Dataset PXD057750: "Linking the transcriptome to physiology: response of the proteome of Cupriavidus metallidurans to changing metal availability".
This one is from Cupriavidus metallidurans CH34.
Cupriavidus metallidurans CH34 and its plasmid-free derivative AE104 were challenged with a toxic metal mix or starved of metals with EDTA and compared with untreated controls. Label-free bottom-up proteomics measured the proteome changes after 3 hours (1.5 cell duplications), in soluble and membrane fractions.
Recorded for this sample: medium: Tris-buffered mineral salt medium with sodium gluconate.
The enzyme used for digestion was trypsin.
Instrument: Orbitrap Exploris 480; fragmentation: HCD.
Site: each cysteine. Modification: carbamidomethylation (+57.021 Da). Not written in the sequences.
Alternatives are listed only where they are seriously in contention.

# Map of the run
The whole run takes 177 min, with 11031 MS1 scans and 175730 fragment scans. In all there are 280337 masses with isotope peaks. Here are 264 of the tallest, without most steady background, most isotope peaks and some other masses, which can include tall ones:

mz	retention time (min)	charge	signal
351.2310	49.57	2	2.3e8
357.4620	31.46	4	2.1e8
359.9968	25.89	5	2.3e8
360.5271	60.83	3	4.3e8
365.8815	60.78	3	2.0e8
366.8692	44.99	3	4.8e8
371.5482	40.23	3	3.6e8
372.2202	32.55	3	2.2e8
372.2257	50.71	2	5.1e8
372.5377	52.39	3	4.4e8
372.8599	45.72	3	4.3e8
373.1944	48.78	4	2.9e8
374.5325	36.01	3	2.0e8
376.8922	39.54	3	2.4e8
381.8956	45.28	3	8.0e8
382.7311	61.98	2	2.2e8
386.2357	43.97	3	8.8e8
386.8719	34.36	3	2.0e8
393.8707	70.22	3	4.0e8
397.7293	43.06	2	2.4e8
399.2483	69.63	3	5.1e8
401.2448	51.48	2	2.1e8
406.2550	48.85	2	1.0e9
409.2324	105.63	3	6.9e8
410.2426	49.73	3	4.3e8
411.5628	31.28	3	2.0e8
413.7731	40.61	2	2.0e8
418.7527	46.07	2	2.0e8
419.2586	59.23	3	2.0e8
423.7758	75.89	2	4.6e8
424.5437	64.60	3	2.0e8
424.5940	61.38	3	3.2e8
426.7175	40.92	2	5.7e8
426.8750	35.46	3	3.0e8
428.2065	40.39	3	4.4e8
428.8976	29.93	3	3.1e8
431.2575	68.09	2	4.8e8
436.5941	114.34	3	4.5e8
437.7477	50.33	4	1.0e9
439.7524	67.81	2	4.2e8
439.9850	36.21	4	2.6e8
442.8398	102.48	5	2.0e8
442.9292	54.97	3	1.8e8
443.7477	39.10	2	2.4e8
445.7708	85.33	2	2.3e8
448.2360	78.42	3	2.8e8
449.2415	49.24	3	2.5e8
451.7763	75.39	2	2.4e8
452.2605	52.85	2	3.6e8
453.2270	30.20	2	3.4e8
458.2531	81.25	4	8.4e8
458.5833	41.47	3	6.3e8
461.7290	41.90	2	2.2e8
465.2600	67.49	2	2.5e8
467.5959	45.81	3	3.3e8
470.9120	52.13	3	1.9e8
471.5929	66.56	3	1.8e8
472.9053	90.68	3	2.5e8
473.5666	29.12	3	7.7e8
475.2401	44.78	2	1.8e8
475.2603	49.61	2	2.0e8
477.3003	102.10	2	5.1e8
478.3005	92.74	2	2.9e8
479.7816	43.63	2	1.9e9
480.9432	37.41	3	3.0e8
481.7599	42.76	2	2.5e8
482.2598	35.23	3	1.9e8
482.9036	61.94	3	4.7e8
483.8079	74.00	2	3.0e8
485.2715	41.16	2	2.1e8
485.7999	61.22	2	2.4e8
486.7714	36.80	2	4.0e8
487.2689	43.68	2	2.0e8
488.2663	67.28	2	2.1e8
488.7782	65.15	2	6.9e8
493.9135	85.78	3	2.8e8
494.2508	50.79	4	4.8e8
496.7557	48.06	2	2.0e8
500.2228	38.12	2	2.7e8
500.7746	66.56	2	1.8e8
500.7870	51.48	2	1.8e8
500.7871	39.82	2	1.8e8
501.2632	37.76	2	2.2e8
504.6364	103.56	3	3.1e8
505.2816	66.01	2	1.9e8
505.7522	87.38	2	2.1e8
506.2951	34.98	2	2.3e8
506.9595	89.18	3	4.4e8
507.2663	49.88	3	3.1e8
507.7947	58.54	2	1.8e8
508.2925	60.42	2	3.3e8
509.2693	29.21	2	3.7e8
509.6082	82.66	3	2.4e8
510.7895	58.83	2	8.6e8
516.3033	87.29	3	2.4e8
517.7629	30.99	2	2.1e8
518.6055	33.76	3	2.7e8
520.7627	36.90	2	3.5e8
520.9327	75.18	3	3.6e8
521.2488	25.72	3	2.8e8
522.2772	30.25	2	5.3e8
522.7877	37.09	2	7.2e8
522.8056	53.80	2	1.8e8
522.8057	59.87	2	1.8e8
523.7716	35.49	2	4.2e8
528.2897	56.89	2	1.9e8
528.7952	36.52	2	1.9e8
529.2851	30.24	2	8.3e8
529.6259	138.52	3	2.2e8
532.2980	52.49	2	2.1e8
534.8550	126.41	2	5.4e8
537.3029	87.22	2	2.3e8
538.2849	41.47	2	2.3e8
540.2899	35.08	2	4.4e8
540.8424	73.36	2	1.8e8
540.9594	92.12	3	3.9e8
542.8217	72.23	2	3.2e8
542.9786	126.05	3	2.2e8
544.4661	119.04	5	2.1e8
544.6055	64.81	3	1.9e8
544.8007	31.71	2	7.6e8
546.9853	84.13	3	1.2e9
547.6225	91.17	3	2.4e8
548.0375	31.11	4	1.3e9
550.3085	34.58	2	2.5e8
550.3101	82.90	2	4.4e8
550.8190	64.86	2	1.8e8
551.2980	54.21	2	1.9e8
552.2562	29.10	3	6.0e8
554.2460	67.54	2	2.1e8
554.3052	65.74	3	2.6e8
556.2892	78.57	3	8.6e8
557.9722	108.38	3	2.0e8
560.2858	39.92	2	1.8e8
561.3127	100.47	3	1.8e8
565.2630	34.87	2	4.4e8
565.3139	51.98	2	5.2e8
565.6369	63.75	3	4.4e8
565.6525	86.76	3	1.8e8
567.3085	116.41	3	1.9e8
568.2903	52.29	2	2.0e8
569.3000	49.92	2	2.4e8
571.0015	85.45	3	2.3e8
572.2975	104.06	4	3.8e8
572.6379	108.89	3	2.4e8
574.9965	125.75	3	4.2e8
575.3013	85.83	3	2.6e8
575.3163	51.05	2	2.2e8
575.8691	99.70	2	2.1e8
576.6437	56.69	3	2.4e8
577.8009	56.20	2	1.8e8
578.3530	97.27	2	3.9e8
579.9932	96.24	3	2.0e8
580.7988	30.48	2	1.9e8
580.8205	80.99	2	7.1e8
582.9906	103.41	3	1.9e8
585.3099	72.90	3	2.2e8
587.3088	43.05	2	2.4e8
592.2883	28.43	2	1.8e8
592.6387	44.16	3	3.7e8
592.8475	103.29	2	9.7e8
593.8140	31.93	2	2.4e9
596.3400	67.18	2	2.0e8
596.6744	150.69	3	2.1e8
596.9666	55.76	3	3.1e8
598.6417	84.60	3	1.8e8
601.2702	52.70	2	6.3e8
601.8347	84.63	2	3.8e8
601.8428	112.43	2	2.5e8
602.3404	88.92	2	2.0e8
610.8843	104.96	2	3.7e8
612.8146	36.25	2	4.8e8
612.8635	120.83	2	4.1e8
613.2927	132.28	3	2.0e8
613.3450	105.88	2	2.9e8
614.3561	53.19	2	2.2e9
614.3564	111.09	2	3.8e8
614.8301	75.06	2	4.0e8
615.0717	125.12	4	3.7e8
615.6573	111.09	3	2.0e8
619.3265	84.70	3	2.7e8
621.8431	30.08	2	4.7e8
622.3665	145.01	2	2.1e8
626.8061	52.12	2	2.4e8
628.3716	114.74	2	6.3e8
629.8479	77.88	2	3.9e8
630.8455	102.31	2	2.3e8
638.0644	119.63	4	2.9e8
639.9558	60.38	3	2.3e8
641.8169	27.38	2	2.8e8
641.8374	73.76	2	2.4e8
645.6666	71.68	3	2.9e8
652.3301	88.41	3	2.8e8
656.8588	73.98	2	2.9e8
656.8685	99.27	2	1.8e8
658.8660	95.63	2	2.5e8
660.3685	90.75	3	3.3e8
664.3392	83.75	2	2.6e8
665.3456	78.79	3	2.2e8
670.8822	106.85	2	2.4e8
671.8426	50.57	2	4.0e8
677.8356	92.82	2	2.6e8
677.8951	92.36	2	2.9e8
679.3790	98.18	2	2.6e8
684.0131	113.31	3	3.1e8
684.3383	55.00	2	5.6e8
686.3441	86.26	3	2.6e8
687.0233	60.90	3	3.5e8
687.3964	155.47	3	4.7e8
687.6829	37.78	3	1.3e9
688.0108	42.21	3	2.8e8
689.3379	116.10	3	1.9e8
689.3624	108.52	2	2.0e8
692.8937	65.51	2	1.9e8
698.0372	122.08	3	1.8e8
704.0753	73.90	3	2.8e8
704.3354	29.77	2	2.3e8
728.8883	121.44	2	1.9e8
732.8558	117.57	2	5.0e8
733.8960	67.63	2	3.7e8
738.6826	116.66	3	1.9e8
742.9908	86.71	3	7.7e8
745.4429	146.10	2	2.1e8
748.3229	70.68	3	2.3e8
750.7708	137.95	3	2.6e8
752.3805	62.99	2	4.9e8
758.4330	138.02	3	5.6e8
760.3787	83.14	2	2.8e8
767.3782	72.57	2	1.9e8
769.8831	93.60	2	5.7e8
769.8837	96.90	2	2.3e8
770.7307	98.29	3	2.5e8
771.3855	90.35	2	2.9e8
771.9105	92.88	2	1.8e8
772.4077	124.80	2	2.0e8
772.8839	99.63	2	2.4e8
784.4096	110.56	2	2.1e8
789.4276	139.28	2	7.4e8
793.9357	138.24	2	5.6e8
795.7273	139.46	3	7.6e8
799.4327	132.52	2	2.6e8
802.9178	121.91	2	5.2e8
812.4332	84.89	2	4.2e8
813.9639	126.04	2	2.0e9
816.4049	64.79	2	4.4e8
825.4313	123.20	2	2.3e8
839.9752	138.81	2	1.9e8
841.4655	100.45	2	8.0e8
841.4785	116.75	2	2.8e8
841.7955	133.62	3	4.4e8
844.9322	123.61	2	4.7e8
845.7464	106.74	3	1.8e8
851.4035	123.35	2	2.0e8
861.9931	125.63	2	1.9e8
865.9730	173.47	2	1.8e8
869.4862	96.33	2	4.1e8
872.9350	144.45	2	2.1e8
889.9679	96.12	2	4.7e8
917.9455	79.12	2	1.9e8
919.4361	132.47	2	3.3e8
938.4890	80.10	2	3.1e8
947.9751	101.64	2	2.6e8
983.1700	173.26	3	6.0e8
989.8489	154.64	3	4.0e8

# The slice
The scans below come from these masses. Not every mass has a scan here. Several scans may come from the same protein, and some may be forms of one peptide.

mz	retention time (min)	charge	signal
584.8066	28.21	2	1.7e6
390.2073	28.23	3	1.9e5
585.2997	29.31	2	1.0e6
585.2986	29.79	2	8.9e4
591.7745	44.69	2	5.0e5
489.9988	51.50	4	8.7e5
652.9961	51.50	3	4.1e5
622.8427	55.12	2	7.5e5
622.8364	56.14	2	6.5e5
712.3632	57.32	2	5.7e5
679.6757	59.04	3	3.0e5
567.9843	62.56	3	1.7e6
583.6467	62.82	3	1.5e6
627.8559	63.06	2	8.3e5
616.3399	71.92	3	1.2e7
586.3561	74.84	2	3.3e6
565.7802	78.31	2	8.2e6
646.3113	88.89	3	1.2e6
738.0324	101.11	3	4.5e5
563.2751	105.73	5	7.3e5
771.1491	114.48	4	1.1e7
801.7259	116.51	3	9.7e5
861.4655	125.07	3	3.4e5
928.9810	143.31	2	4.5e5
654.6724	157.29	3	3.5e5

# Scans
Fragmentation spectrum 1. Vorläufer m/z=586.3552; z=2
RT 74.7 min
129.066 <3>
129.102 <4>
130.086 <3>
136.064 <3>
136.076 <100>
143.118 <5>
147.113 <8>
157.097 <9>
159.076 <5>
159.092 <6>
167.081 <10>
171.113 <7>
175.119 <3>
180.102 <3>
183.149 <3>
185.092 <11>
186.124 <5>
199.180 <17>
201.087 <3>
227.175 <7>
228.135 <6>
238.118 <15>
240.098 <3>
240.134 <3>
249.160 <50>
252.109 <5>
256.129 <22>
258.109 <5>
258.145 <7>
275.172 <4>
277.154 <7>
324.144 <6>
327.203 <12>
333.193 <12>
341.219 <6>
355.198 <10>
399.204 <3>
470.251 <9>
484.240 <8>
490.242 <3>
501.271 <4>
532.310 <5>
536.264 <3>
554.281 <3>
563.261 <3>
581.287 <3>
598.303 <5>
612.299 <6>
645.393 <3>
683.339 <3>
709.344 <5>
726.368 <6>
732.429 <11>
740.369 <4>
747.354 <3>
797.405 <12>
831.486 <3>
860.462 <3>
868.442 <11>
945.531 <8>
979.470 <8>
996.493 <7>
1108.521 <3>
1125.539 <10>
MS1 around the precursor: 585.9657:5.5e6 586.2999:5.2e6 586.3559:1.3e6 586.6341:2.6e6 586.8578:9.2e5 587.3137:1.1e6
Plausible peptides:
1. LLNVSLGTVQK [99%]
Protein: Excisionase/Xis, DNA-binding protein (Rmet_0587, Q1LQV3)
Peak identities: 129.102 is y1-H2O; 130.086 is y1-NH3; 147.113 is y1; 199.180 is a2; 227.175 is b2; 258.145 is y2-NH3; 275.172 is y2; 341.219 is b3; 532.310 is y5; 645.393 is y6; 732.429 is y7; 831.486 is y8; 945.531 is y9
Likely co-fragmented peptide: YLPSAVEQAAQQHWK/3 at m/z 585.97, with 277.154 is b2; 333.193 is y2; 470.251 is y3; 726.368 is y5; 797.405 is y6; 868.442 is y7; 1125.539 is y9

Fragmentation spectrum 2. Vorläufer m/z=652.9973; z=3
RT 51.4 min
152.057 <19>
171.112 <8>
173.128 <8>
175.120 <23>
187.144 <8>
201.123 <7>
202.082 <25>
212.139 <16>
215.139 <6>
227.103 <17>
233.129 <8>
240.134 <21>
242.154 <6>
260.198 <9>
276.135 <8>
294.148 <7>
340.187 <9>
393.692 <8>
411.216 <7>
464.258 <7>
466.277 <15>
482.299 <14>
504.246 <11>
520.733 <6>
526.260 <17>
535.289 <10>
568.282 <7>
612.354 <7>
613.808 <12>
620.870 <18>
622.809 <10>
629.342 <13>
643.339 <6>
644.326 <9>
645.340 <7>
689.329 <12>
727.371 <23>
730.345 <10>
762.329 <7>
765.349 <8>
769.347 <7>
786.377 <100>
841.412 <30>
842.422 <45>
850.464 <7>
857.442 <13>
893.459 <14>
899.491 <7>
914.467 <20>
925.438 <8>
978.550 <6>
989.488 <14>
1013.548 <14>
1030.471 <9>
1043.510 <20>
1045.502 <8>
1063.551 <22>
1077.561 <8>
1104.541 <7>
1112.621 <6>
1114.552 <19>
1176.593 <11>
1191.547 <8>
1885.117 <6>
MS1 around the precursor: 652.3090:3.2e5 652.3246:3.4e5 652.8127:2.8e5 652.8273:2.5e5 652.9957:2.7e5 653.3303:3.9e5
Plausible peptides:
1. M(+15.99)KLDPELAEKPYYSTR [99%]
Protein: Excisionase/Xis, DNA-binding protein (Rmet_0587, Q1LQV3)
Peak identities: 175.120 is y1; 212.139 is b2-CH4SO; 276.135 is b2; 340.187 is int PEL; 393.692 is y6++; 504.246 is b4; 526.260 is y4; 689.329 is y5; 727.371 is y12++; 730.345 is b6; 769.347 is y6-NH3; 786.377 is y6; 841.412 is b14++; 850.464 is b8-CH4SO; 914.467 is b8; 1043.510 is b9; 1114.552 is y9

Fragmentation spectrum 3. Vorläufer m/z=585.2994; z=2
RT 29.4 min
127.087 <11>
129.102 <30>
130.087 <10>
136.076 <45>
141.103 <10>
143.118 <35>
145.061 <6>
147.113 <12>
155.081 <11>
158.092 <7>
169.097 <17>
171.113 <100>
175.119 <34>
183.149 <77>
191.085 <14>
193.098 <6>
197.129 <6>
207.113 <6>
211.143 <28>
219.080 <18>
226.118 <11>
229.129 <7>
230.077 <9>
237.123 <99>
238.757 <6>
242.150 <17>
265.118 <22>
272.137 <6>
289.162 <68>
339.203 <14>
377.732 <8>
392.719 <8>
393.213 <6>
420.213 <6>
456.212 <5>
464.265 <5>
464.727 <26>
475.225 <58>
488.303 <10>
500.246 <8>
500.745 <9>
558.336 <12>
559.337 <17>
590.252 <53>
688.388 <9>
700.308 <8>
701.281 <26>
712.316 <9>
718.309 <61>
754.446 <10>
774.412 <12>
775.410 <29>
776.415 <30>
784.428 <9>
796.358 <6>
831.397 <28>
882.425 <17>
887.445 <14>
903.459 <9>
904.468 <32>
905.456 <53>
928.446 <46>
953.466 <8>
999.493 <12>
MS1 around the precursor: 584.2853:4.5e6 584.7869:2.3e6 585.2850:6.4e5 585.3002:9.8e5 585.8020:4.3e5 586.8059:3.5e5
Plausible peptides:
1. VAAPIQN(+0.98)ADNR [99%]
Protein: DUF3047 domain-containing protein (Rmet_5933, Q1LAN4)
Peak identities: 141.103 is int AP-CO; 143.118 is a2; 158.092 is y1-NH3; 169.097 is int AP; 171.113 is b2; 175.119 is y1; 183.149 is int PI-CO; 211.143 is int PI; 230.077 is int DN; 242.150 is b3; 272.137 is y2-NH3; 289.162 is y2; 339.203 is b4; 456.212 is y8-NH3++; 464.727 is y8++; 475.225 is y4; 500.246 is y9++; 500.745 is y9++ isotope; 590.252 is y5; 700.308 is y6-H2O; 701.281 is y6-NH3; 718.309 is y6; 831.397 is y7; 928.446 is y8; 999.493 is y9

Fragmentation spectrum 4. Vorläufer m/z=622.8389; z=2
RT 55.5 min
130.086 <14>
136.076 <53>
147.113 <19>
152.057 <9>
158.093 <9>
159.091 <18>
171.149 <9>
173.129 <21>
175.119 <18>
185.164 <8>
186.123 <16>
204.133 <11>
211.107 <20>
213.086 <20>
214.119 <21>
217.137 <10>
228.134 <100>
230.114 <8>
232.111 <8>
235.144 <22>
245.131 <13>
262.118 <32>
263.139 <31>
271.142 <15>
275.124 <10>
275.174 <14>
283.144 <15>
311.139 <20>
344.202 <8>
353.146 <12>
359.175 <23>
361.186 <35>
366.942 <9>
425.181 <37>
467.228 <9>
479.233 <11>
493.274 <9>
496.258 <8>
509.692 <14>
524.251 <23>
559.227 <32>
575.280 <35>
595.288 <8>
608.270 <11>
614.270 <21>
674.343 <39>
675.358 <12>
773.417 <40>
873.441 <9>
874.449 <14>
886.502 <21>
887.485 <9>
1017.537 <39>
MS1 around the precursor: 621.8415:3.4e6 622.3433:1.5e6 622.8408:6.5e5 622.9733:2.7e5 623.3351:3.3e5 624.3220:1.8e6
Plausible peptides:
1. VQMIVVGNEAGK [99%]
Protein: DUF3047 domain-containing protein (Rmet_5933, Q1LAN4)
Peak identities: 130.086 is y1-NH3; 147.113 is y1; 186.123 is y2-H2O; 204.133 is y2; 211.107 is b2-NH3; 228.134 is b2; 271.142 is int VGN; 275.174 is y3; 344.202 is int MIV; 359.175 is b3; 575.280 is y6; 674.343 is y7; 773.417 is y8; 886.502 is y9; 1017.537 is y10

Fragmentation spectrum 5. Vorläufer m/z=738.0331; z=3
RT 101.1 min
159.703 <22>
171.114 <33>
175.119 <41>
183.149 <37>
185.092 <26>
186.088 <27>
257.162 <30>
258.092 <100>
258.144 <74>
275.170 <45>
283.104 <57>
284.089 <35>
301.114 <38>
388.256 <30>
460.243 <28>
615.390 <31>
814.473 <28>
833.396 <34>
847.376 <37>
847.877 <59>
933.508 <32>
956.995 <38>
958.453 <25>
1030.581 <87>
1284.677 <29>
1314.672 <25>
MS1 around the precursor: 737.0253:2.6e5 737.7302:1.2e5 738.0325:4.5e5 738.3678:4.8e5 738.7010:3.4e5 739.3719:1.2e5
Plausible peptides: none found

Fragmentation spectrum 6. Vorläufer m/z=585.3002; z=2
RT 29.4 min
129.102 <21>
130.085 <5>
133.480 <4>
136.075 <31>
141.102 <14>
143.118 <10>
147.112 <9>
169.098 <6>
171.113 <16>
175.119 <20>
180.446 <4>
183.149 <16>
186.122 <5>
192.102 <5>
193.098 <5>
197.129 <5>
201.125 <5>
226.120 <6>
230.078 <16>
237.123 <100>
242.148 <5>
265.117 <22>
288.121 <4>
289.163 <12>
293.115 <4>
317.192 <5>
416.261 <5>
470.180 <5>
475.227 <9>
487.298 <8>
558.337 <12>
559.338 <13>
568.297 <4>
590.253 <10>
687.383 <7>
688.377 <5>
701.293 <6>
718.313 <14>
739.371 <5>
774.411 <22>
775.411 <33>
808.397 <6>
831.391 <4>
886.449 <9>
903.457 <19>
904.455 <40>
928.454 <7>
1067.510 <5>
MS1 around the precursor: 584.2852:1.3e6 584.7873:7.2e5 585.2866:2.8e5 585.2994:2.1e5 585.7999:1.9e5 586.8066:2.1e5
The same precursor as scan 3 and at about the same time. The peaks in common include scan 3's b3, y1, y2, y4, y5, y6, y7 and y8.
Plausible peptides:
1. VAAPIQN(+0.98)ADNR [98%]
Protein: DUF3047 domain-containing protein (Rmet_5933, Q1LAN4)
Peak identities: 143.118 is a2; 171.113 is b2; 175.119 is y1; 242.148 is b3; 289.163 is y2; 475.227 is y4; 590.253 is y5; 701.293 is y6-NH3; 718.313 is y6; 831.391 is y7; 928.454 is y8

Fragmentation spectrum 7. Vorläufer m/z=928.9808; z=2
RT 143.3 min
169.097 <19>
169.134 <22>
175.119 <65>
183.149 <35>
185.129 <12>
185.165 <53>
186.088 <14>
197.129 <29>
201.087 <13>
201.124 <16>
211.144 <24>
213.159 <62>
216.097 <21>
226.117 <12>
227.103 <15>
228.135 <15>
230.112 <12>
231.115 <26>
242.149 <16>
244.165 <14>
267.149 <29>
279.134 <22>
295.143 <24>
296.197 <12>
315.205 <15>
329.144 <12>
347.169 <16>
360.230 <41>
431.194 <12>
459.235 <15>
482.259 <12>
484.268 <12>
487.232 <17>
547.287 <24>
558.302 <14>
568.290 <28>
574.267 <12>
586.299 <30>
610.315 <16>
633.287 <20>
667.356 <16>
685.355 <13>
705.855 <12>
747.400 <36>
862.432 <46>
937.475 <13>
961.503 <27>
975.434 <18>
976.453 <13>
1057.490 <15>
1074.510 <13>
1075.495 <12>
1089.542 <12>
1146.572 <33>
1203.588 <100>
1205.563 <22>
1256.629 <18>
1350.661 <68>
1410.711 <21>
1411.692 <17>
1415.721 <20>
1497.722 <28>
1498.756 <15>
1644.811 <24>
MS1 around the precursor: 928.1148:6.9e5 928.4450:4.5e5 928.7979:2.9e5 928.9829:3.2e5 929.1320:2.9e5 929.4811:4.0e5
Plausible peptides:
1. LVFFFGGQVDSLSIGDR [99%]
Protein: DUF3047 domain-containing protein (Rmet_5933, Q1LAN4)
Peak identities: 175.119 is y1; 185.165 is a2; 186.088 is int GQ; 201.124 is int SL; 213.159 is b2; 228.135 is int QV; 267.149 is int FF-CO; 295.143 is int FF; 347.169 is y3; 360.230 is b3; 547.287 is y5; 747.400 is y7; 862.432 is y8; 961.503 is y9; 1089.542 is y10; 1146.572 is y11; 1203.588 is y12; 1350.661 is y13; 1497.722 is y14; 1644.811 is y15

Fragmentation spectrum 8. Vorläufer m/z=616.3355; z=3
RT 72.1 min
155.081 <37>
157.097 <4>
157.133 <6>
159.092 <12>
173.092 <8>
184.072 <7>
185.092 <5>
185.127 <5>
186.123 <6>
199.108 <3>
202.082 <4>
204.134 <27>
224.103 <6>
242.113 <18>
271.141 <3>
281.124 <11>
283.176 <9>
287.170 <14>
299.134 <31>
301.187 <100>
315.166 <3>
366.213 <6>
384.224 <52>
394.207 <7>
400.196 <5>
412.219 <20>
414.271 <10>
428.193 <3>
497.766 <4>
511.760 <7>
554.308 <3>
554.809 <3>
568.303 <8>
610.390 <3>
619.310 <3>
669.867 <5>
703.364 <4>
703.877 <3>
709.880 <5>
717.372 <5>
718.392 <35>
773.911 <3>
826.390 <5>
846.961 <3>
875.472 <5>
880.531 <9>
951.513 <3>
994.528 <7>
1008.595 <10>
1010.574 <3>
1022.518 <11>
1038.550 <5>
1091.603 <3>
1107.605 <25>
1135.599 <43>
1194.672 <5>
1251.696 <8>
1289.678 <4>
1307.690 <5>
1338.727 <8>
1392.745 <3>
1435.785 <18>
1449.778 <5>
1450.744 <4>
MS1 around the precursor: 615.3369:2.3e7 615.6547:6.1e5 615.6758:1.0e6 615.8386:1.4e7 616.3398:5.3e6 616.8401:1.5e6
Plausible peptides:
1. PGSGLPSGWQNRPVLPGK [99%]
Protein: DUF3047 domain-containing protein (Rmet_5933, Q1LAN4)
Peak identities: 155.081 is b2; 157.097 is int PS-CO; 159.092 is immonium W; 184.072 is int GSG-H2O; 185.092 is int PS; 186.123 is y2-H2O; 202.082 is int GSG; 204.134 is y2; 224.103 is b3-H2O; 242.113 is b3; 271.141 is a4; 281.124 is b4-H2O; 283.176 is y3-H2O; 299.134 is b4; 301.187 is y3; 315.166 is int GSGL; 384.224 is a5; 394.207 is b5-H2O; 412.219 is b5; 414.271 is y4; 428.193 is int PSGW; 610.390 is y6; 619.310 is b12++; 669.867 is y12++; 709.880 is y13-NH3++; 717.372 is b14++; 718.392 is y13++; 773.911 is b15++; 846.961 is y16++; 875.472 is y17++; 880.531 is y8; 1008.595 is y9; 1194.672 is y10; 1251.696 is y11; 1338.727 is y12; 1435.785 is y13

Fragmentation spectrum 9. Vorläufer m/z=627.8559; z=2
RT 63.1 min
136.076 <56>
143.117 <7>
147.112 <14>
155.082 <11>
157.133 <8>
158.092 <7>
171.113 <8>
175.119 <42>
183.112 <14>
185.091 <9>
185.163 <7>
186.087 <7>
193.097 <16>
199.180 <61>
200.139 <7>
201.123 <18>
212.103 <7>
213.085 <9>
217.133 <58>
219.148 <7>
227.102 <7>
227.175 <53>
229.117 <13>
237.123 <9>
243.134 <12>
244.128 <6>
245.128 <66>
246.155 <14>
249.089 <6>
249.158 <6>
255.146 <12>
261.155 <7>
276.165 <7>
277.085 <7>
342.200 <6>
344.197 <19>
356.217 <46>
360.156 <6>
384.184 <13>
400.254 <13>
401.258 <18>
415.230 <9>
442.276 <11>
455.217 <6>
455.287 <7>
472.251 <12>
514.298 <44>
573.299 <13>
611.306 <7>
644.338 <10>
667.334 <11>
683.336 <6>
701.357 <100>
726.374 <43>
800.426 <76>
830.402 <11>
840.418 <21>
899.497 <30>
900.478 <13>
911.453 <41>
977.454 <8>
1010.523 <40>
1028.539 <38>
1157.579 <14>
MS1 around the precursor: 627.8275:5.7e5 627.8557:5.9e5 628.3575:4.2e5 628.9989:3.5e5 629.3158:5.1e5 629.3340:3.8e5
Plausible peptides:
1. LIEVVGATPEAR [99%]
Protein: DNA polymerase III chi subunit (holC, Q1LJJ7)
Peak identities: 158.092 is y1-NH3; 175.119 is y1; 199.180 is a2; 201.123 is int EV-CO; 227.102 is int PE; 227.175 is b2; 229.117 is int EV; 243.134 is int IE; 246.155 is y2; 342.200 is int IEV; 356.217 is b3; 455.287 is b4; 472.251 is y4; 573.299 is y5; 644.338 is y6; 701.357 is y7; 800.426 is y8; 899.497 is y9; 1010.523 is y10-H2O; 1028.539 is y10

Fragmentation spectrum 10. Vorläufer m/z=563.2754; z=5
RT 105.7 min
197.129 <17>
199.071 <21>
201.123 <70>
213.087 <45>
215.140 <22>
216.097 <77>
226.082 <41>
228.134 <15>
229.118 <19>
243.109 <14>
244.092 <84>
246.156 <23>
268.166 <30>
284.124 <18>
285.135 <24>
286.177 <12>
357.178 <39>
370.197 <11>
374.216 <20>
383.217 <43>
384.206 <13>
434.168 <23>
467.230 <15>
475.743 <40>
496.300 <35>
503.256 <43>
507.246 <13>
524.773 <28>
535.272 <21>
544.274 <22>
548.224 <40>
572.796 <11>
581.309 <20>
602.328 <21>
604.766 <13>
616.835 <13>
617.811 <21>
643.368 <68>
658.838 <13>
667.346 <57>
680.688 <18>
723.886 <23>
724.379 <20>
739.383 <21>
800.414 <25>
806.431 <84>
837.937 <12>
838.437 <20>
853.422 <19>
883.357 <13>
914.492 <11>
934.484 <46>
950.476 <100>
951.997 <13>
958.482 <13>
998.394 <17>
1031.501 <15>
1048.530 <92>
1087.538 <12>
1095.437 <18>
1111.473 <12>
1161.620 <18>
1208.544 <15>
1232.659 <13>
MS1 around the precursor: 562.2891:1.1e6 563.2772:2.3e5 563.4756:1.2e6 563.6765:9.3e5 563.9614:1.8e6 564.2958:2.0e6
Plausible peptides:
1. SAPDAAMEHDLDLLVFHPNHVEAQR [99%]
Protein: Excisionase/Xis, DNA-binding protein (Rmet_0587, Q1LQV3)
Peak identities: 228.134 is a3; 284.124 is int APD; 370.197 is y6++; 374.216 is y3; 384.206 is int VFH; 467.230 is y8-NH3++; 475.743 is y8++; 503.256 is y4; 535.272 is y9-H2O++; 544.274 is y9++; 602.328 is y5; 617.811 is y10++; 658.838 is y11-NH3++; 667.346 is y11++; 680.688 is y17+++; 723.886 is y12++; 739.383 is y6; 837.937 is y14++; 838.437 is y14++ isotope; 853.422 is y7; 950.476 is y8; 951.997 is y16++; 1087.538 is y9

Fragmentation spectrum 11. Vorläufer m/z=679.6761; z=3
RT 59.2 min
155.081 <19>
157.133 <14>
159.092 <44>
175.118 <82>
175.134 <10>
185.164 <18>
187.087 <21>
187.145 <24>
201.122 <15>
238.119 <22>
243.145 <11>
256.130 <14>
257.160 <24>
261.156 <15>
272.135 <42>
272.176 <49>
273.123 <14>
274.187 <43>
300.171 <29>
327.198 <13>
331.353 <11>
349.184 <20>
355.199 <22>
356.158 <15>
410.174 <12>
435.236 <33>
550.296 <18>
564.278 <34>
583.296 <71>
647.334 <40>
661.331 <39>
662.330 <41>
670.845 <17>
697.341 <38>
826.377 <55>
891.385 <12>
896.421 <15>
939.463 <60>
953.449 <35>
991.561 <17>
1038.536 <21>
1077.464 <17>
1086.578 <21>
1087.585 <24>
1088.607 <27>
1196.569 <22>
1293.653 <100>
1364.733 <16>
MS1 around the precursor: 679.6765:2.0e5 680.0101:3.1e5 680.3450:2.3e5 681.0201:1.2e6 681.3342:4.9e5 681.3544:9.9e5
Plausible peptides:
1. IWTNSAAPGTVIENPHSSR [99%]
Protein: DUF3047 domain-containing protein (Rmet_5933, Q1LAN4)
Peak identities: 155.081 is int PG; 159.092 is immonium W; 175.118 is y1; 201.122 is int TV; 238.119 is int PGT-H2O; 256.130 is int PGT; 272.176 is a2; 300.171 is b2; 349.184 is y3; 355.199 is int PGTV; 583.296 is y5; 647.334 is y12++; 697.341 is y6; 826.377 is y7; 939.463 is y8; 1038.536 is y9; 1293.653 is y12

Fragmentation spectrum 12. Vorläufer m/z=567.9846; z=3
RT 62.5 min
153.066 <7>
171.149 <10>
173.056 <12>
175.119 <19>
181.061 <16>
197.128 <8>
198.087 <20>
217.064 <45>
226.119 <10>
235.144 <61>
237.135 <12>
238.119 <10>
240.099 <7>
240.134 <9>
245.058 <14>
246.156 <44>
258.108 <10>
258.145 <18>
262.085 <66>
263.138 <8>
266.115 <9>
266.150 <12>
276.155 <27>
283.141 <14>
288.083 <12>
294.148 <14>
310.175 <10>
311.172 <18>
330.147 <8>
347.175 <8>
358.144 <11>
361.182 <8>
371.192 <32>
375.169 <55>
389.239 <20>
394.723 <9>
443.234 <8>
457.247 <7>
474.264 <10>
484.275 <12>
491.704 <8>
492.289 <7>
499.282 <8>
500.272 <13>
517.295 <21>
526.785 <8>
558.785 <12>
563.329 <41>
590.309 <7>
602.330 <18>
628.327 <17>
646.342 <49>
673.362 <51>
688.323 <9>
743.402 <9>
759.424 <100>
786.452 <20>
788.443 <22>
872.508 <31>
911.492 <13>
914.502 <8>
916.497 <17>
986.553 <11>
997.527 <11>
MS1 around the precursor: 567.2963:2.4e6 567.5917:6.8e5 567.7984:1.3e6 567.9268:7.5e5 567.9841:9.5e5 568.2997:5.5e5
Plausible peptides:
1. VVVHGAPQQLAQLDAR [99%]
Protein: DNA polymerase III chi subunit (holC, Q1LJJ7)
Peak identities: 171.149 is a2; 175.119 is y1; 226.119 is int GAP; 246.156 is y2; 361.182 is y3; 394.723 is b8++; 474.264 is y4; 492.289 is b5; 563.329 is b6; 602.330 is y5; 673.362 is y6; 743.402 is y14-H2O++; 786.452 is y7; 788.443 is b8; 914.502 is y8; 916.497 is b9
Likely co-fragmented peptide: M(+15.99)NIIEQIEK/2 at m/z 567.30, with 262.085 is b2; 276.155 is y2; 375.169 is b3; 389.239 is y3; 517.295 is y4; 646.342 is y5; 759.424 is y6; 872.508 is y7; 986.553 is y8

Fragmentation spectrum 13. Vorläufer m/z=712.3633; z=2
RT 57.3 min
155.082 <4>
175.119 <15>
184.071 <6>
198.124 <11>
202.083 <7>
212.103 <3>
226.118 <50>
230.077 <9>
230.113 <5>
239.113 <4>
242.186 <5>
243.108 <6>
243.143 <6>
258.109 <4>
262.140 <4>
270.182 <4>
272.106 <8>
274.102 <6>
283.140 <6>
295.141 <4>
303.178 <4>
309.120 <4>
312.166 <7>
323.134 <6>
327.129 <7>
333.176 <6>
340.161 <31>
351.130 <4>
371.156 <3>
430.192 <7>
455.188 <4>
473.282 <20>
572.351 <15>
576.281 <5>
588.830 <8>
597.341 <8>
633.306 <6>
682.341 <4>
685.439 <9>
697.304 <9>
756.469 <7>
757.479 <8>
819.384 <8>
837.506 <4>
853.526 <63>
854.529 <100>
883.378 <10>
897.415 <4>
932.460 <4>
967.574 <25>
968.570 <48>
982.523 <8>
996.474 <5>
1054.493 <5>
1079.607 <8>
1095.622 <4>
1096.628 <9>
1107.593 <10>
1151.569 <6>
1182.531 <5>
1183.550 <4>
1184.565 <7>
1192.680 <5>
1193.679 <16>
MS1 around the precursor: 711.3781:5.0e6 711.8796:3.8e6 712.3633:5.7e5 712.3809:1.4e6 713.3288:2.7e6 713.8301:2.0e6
Plausible peptides: unidentified

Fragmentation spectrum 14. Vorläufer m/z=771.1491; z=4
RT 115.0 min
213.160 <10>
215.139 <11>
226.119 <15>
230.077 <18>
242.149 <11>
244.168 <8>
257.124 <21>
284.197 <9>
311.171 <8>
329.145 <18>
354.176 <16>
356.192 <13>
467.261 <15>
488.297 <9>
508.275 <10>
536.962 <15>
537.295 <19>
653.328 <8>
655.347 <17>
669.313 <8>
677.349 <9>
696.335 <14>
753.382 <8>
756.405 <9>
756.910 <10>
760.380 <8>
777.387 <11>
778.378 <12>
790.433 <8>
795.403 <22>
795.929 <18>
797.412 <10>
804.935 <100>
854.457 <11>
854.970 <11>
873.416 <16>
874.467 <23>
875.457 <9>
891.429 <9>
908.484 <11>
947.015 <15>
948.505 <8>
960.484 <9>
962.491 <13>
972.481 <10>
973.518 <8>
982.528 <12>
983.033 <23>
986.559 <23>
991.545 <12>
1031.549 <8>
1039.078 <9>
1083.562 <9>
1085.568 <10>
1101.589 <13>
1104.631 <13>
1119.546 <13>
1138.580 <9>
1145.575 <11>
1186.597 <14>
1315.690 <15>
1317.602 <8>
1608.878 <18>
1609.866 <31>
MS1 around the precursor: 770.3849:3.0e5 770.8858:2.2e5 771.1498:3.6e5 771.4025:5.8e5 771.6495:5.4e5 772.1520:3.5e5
Plausible peptides: none found

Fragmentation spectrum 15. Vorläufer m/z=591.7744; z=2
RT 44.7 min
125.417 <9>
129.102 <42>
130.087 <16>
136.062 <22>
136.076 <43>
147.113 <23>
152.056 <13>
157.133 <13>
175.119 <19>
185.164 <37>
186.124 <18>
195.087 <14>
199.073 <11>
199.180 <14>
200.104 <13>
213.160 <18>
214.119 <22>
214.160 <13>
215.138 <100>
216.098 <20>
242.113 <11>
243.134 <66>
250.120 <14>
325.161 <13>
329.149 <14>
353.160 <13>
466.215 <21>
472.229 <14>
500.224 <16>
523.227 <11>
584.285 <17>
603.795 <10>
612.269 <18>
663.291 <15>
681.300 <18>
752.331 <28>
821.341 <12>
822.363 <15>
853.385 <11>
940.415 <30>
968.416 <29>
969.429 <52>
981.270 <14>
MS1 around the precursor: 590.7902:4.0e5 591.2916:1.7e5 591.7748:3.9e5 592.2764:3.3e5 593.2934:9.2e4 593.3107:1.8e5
Plausible peptides:
1. LESTAGTGHFY [99%]
Protein: Large ribosomal subunit protein bL33 (rpmG, Q1LJD2)
Peak identities: 136.076 is immonium Y; 215.138 is a2; 216.098 is int GTG; 243.134 is b2; 329.149 is y2; 353.160 is int GTGH; 466.215 is y3; 523.227 is y4; 663.291 is y6-H2O; 681.300 is y6; 752.331 is y7; 853.385 is y8; 940.415 is y9

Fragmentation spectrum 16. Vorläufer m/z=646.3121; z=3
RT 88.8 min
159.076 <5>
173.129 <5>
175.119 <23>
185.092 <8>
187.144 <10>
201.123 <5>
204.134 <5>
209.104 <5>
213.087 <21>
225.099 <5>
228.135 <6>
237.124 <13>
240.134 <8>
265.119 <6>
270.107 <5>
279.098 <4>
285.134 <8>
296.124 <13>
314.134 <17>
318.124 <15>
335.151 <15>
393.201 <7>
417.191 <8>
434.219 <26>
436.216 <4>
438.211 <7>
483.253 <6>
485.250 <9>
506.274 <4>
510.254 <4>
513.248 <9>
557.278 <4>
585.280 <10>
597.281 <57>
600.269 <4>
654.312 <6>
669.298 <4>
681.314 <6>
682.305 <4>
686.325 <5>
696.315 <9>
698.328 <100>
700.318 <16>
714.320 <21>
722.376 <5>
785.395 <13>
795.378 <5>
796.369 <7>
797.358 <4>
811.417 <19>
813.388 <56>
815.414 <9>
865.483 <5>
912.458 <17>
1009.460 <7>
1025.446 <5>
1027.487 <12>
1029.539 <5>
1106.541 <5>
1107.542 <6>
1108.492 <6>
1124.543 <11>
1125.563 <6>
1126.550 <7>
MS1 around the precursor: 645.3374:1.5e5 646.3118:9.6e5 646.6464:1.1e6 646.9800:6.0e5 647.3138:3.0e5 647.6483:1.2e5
Plausible peptides:
1. IDFHSNVPDTLTYVCR [99%]
Protein: DNA polymerase III chi subunit (holC, Q1LJJ7)
Peak identities: 175.119 is y1; 185.092 is int PD-CO; 201.123 is a2; 213.087 is int PD; 225.099 is int HS; 237.124 is int TY-CO; 265.119 is int TY; 285.134 is int FH; 296.124 is int PDT-H2O; 314.134 is int PDT; 318.124 is y2-NH3; 335.151 is y2; 417.191 is y3-NH3; 434.219 is y3; 438.211 is int HSNV; 485.250 is a4; 513.248 is b4; 597.281 is y4; 600.269 is b5; 686.325 is a6; 696.315 is b6-H2O; 698.328 is y5; 714.320 is b6; 785.395 is a7; 795.378 is b7-H2O; 796.369 is b7-NH3; 811.417 is y6; 813.388 is b7; 912.458 is y7; 1027.487 is y8; 1106.541 is y9-H2O; 1107.542 is y9-H2O isotope; 1108.492 is b10-H2O; 1124.543 is y9

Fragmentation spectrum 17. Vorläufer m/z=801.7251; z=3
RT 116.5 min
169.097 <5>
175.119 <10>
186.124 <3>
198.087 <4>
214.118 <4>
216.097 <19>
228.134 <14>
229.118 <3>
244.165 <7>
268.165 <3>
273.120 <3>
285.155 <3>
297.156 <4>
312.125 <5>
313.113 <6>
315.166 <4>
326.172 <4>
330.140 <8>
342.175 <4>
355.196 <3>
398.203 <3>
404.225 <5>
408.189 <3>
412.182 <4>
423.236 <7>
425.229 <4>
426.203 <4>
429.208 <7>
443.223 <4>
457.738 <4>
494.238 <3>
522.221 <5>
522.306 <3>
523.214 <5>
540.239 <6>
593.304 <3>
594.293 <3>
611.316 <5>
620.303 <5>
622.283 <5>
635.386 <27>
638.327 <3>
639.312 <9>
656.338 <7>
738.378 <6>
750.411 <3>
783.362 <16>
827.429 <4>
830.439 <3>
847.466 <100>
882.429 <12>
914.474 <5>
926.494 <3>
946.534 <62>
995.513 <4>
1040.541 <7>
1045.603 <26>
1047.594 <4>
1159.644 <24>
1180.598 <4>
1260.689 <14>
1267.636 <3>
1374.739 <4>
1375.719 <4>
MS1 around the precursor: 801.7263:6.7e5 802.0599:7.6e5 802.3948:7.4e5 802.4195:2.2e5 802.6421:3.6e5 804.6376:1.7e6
Plausible peptides: unknown

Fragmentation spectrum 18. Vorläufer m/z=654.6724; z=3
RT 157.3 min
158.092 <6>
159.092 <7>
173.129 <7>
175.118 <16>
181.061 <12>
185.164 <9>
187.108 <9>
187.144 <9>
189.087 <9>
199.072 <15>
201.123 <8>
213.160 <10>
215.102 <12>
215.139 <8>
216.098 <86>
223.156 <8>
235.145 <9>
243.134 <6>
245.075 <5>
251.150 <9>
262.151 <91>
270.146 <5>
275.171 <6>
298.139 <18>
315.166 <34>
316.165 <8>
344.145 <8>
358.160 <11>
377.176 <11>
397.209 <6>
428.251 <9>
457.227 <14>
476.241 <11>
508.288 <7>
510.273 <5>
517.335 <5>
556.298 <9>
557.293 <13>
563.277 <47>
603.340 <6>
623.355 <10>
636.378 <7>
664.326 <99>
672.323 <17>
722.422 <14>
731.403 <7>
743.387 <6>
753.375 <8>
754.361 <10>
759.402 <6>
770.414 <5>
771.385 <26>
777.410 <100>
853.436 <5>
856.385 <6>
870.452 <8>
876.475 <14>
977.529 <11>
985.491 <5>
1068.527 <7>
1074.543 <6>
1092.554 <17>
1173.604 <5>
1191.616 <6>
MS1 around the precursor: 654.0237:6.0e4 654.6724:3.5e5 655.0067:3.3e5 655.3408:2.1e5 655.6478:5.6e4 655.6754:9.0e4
Plausible peptides:
1. SQVLEDVVDTVITSVDSR [99%]
Protein: Excisionase/Xis, DNA-binding protein (Rmet_0587, Q1LQV3)
Peak identities: 158.092 is y1-NH3; 173.129 is int TV-CO; 175.118 is y1; 185.164 is int VL-CO; 187.108 is int SV; 187.144 is int IT-CO; 189.087 is int TS; 199.072 is b2-NH3; 201.123 is int TV; 213.160 is int VL; 215.102 is int DV; 215.139 is int IT; 216.098 is b2; 243.134 is int LE; 245.075 is int ED; 262.151 is y2; 298.139 is b3-NH3; 315.166 is b3; 344.145 is int EDV; 358.160 is int LED; 377.176 is y3; 428.251 is b4; 457.227 is int VLED; 476.241 is y4; 557.293 is b5; 563.277 is y5; 664.326 is y6; 672.323 is b6; 753.375 is b7-H2O; 754.361 is b7-NH3; 759.402 is y7-H2O; 771.385 is b7; 777.410 is y7; 853.436 is b8-NH3; 870.452 is b8; 876.475 is y8; 977.529 is y9; 985.491 is b9; 1068.527 is b10-H2O; 1074.543 is y10-H2O; 1092.554 is y10; 1173.604 is y11-H2O; 1191.616 is y11

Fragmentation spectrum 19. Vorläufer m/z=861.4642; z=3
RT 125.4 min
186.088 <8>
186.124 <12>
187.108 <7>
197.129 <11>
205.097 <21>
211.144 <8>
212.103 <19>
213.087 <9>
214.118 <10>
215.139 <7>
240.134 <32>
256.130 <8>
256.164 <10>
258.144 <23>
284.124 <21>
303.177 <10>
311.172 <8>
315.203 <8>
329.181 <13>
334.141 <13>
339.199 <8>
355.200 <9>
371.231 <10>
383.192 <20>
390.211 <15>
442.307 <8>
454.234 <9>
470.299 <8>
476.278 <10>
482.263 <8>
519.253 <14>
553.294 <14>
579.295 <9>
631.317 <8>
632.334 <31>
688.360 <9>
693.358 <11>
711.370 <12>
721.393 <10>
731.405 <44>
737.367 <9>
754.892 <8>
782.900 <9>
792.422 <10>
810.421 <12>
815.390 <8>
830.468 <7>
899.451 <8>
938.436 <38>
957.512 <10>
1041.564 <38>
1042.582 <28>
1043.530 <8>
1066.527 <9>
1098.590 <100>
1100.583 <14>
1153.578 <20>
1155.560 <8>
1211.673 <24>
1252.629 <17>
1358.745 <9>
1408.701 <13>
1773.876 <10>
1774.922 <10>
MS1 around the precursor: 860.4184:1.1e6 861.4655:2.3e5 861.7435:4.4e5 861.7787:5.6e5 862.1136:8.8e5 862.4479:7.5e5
Plausible peptides: no reliable match

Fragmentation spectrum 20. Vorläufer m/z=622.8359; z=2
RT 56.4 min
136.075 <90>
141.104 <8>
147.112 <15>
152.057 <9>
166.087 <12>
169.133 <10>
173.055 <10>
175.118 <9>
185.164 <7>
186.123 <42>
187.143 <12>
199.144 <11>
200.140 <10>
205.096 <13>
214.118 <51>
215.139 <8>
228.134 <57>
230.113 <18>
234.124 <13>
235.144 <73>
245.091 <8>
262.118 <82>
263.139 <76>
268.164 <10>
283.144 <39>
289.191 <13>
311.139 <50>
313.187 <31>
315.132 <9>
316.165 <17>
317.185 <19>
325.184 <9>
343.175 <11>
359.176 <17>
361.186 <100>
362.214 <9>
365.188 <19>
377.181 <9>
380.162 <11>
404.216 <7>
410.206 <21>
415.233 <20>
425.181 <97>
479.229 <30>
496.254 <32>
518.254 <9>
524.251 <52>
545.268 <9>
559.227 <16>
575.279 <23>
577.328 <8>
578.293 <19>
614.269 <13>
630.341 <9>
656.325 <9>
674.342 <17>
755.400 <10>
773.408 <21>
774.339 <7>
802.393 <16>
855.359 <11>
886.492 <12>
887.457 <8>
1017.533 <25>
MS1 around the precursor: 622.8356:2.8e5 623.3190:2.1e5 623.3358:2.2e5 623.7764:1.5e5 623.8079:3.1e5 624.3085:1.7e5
The same precursor as scan 4. The peaks in common include scan 4's b2, b3, y1, y6, y7, y8, y9 and y10.
Plausible peptides:
1. VQMIVVGNEAGK [99%]
Protein: DUF3047 domain-containing protein (Rmet_5933, Q1LAN4)
Peak identities: 147.112 is y1; 186.123 is y2-H2O; 200.140 is a2; 228.134 is b2; 359.176 is b3; 404.216 is y4; 518.254 is y5; 575.279 is y6; 656.325 is y7-H2O; 674.342 is y7; 755.400 is y8-H2O; 773.408 is y8; 886.492 is y9; 1017.533 is y10

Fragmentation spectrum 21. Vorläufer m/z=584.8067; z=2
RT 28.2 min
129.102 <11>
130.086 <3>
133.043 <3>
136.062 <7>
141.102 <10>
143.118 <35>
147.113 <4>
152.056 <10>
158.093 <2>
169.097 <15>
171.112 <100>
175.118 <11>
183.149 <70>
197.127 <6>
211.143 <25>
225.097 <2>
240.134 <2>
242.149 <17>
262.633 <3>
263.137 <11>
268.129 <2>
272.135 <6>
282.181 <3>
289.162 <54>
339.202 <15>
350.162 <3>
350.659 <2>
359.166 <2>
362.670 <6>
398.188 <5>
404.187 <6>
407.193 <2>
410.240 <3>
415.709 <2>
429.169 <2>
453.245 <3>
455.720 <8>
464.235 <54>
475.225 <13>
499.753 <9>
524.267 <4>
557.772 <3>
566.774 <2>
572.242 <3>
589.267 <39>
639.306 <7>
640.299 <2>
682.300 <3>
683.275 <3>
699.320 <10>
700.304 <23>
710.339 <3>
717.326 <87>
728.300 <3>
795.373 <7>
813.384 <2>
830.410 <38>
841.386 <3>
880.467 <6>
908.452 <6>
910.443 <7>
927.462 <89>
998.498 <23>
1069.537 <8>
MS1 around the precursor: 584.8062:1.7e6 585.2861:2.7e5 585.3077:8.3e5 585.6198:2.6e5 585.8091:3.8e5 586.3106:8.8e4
Compared with scan 3, the neutral mass is about 0.99 Da lighter. Recurring here: scan 3's b2, b3, b4, y1, y2 and y4. Moved by the same mass, divided by the ion's charge: scan 3's y5 to 589.267, y6 to 717.326, y7 to 830.410, y8 to 927.462, y8++ to 464.235.
Plausible peptides:
1. VAAPIQNADNR [99%]
Protein: DUF3047 domain-containing protein (Rmet_5933, Q1LAN4)
Peak identities: 141.102 is int AP-CO; 143.118 is a2; 158.093 is y1-NH3; 169.097 is int AP; 171.112 is b2; 175.118 is y1; 183.149 is int PI-CO; 211.143 is int PI; 240.134 is int AAP; 242.149 is b3; 272.135 is y2-NH3; 282.181 is int API; 289.162 is y2; 339.202 is b4; 350.162 is y6-H2O++; 359.166 is y6++; 404.187 is y3; 407.193 is y7-NH3++; 410.240 is int APIQ; 415.709 is y7++; 429.169 is int QNAD; 453.245 is int PIQN; 455.720 is y8-NH3++; 464.235 is y8++; 475.225 is y4; 499.753 is y9++; 572.242 is y5-NH3; 589.267 is y5; 639.306 is int PIQNAD; 699.320 is y6-H2O; 700.304 is y6-NH3; 717.326 is y6; 813.384 is y7-NH3; 830.410 is y7; 910.443 is y8-NH3; 927.462 is y8; 998.498 is y9; 1069.537 is y10

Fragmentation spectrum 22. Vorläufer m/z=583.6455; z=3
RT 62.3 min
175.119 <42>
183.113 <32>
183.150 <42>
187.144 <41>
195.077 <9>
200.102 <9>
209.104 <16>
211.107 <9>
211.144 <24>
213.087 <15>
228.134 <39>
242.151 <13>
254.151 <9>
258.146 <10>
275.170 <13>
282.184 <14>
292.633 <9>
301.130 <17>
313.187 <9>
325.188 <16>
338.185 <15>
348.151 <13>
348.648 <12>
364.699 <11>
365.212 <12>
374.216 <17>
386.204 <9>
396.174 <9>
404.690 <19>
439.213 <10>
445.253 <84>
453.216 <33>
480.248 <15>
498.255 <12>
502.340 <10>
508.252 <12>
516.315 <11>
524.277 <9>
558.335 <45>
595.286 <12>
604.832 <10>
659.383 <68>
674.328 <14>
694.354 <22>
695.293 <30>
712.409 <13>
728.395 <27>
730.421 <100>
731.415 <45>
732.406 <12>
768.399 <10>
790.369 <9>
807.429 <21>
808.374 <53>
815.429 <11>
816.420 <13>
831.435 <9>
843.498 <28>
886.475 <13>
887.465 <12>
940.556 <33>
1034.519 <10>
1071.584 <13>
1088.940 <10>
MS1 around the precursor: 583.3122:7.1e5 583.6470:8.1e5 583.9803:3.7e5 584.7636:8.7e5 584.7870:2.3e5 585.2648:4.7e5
Plausible peptides: no confident match

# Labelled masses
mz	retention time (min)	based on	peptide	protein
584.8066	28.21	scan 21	VAAPIQNADNR	DUF3047 domain-containing protein (Q1LAN4)
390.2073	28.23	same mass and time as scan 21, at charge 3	VAAPIQNADNR	DUF3047 domain-containing protein (Q1LAN4)
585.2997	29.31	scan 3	VAAPIQN(+0.98)ADNR	DUF3047 domain-containing protein (Q1LAN4)
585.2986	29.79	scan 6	VAAPIQN(+0.98)ADNR	DUF3047 domain-containing protein (Q1LAN4)
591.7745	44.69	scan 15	LESTAGTGHFY	rpmG
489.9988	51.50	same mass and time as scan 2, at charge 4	M(+15.99)KLDPELAEKPYYSTR	Excisionase/Xis, DNA-binding protein (Q1LQV3)
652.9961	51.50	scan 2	M(+15.99)KLDPELAEKPYYSTR	Excisionase/Xis, DNA-binding protein (Q1LQV3)
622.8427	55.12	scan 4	VQMIVVGNEAGK	DUF3047 domain-containing protein (Q1LAN4)
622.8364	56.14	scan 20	VQMIVVGNEAGK	DUF3047 domain-containing protein (Q1LAN4)
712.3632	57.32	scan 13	not assigned	-
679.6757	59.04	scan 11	IWTNSAAPGTVIENPHSSR	DUF3047 domain-containing protein (Q1LAN4)
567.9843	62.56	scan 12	VVVHGAPQQLAQLDAR	holC
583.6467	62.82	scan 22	not assigned	-
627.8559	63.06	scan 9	LIEVVGATPEAR	holC
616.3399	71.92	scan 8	PGSGLPSGWQNRPVLPGK	DUF3047 domain-containing protein (Q1LAN4)
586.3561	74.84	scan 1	LLNVSLGTVQK	Excisionase/Xis, DNA-binding protein (Q1LQV3)
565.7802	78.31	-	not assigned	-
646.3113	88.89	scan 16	IDFHSNVPDTLTYVCR	holC
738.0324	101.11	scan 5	not assigned	-
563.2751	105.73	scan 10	SAPDAAMEHDLDLLVFHPNHVEAQR	Excisionase/Xis, DNA-binding protein (Q1LQV3)
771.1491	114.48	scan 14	not assigned	-
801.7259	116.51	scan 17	not assigned	-
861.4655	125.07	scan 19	not assigned	-
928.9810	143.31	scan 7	LVFFFGGQVDSLSIGDR	DUF3047 domain-containing protein (Q1LAN4)
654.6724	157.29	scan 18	SQVLEDVVDTVITSVDSR	Excisionase/Xis, DNA-binding protein (Q1LQV3)

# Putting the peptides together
- Scans 1, 2, 10 and 18: 4 peptides of Excisionase/Xis, DNA-binding protein (Rmet_0587, Q1LQV3). These scans cover residues 1-16, 21-31, 63-87 and 101-118 of its 199 residues.
- Scans 3, 4, 6, 7, 8, 11, 20 and 21: 5 peptides of DUF3047 domain-containing protein (Rmet_5933, Q1LAN4). These scans cover residues 43-60, 107-117, 128-144 and 165-195 of its 247 residues.
- Scans 9, 12 and 16: 3 peptides of DNA polymerase III chi subunit (holC, Q1LJJ7). These scans cover residues 4-19, 31-46 and 103-114 of its 144 residues.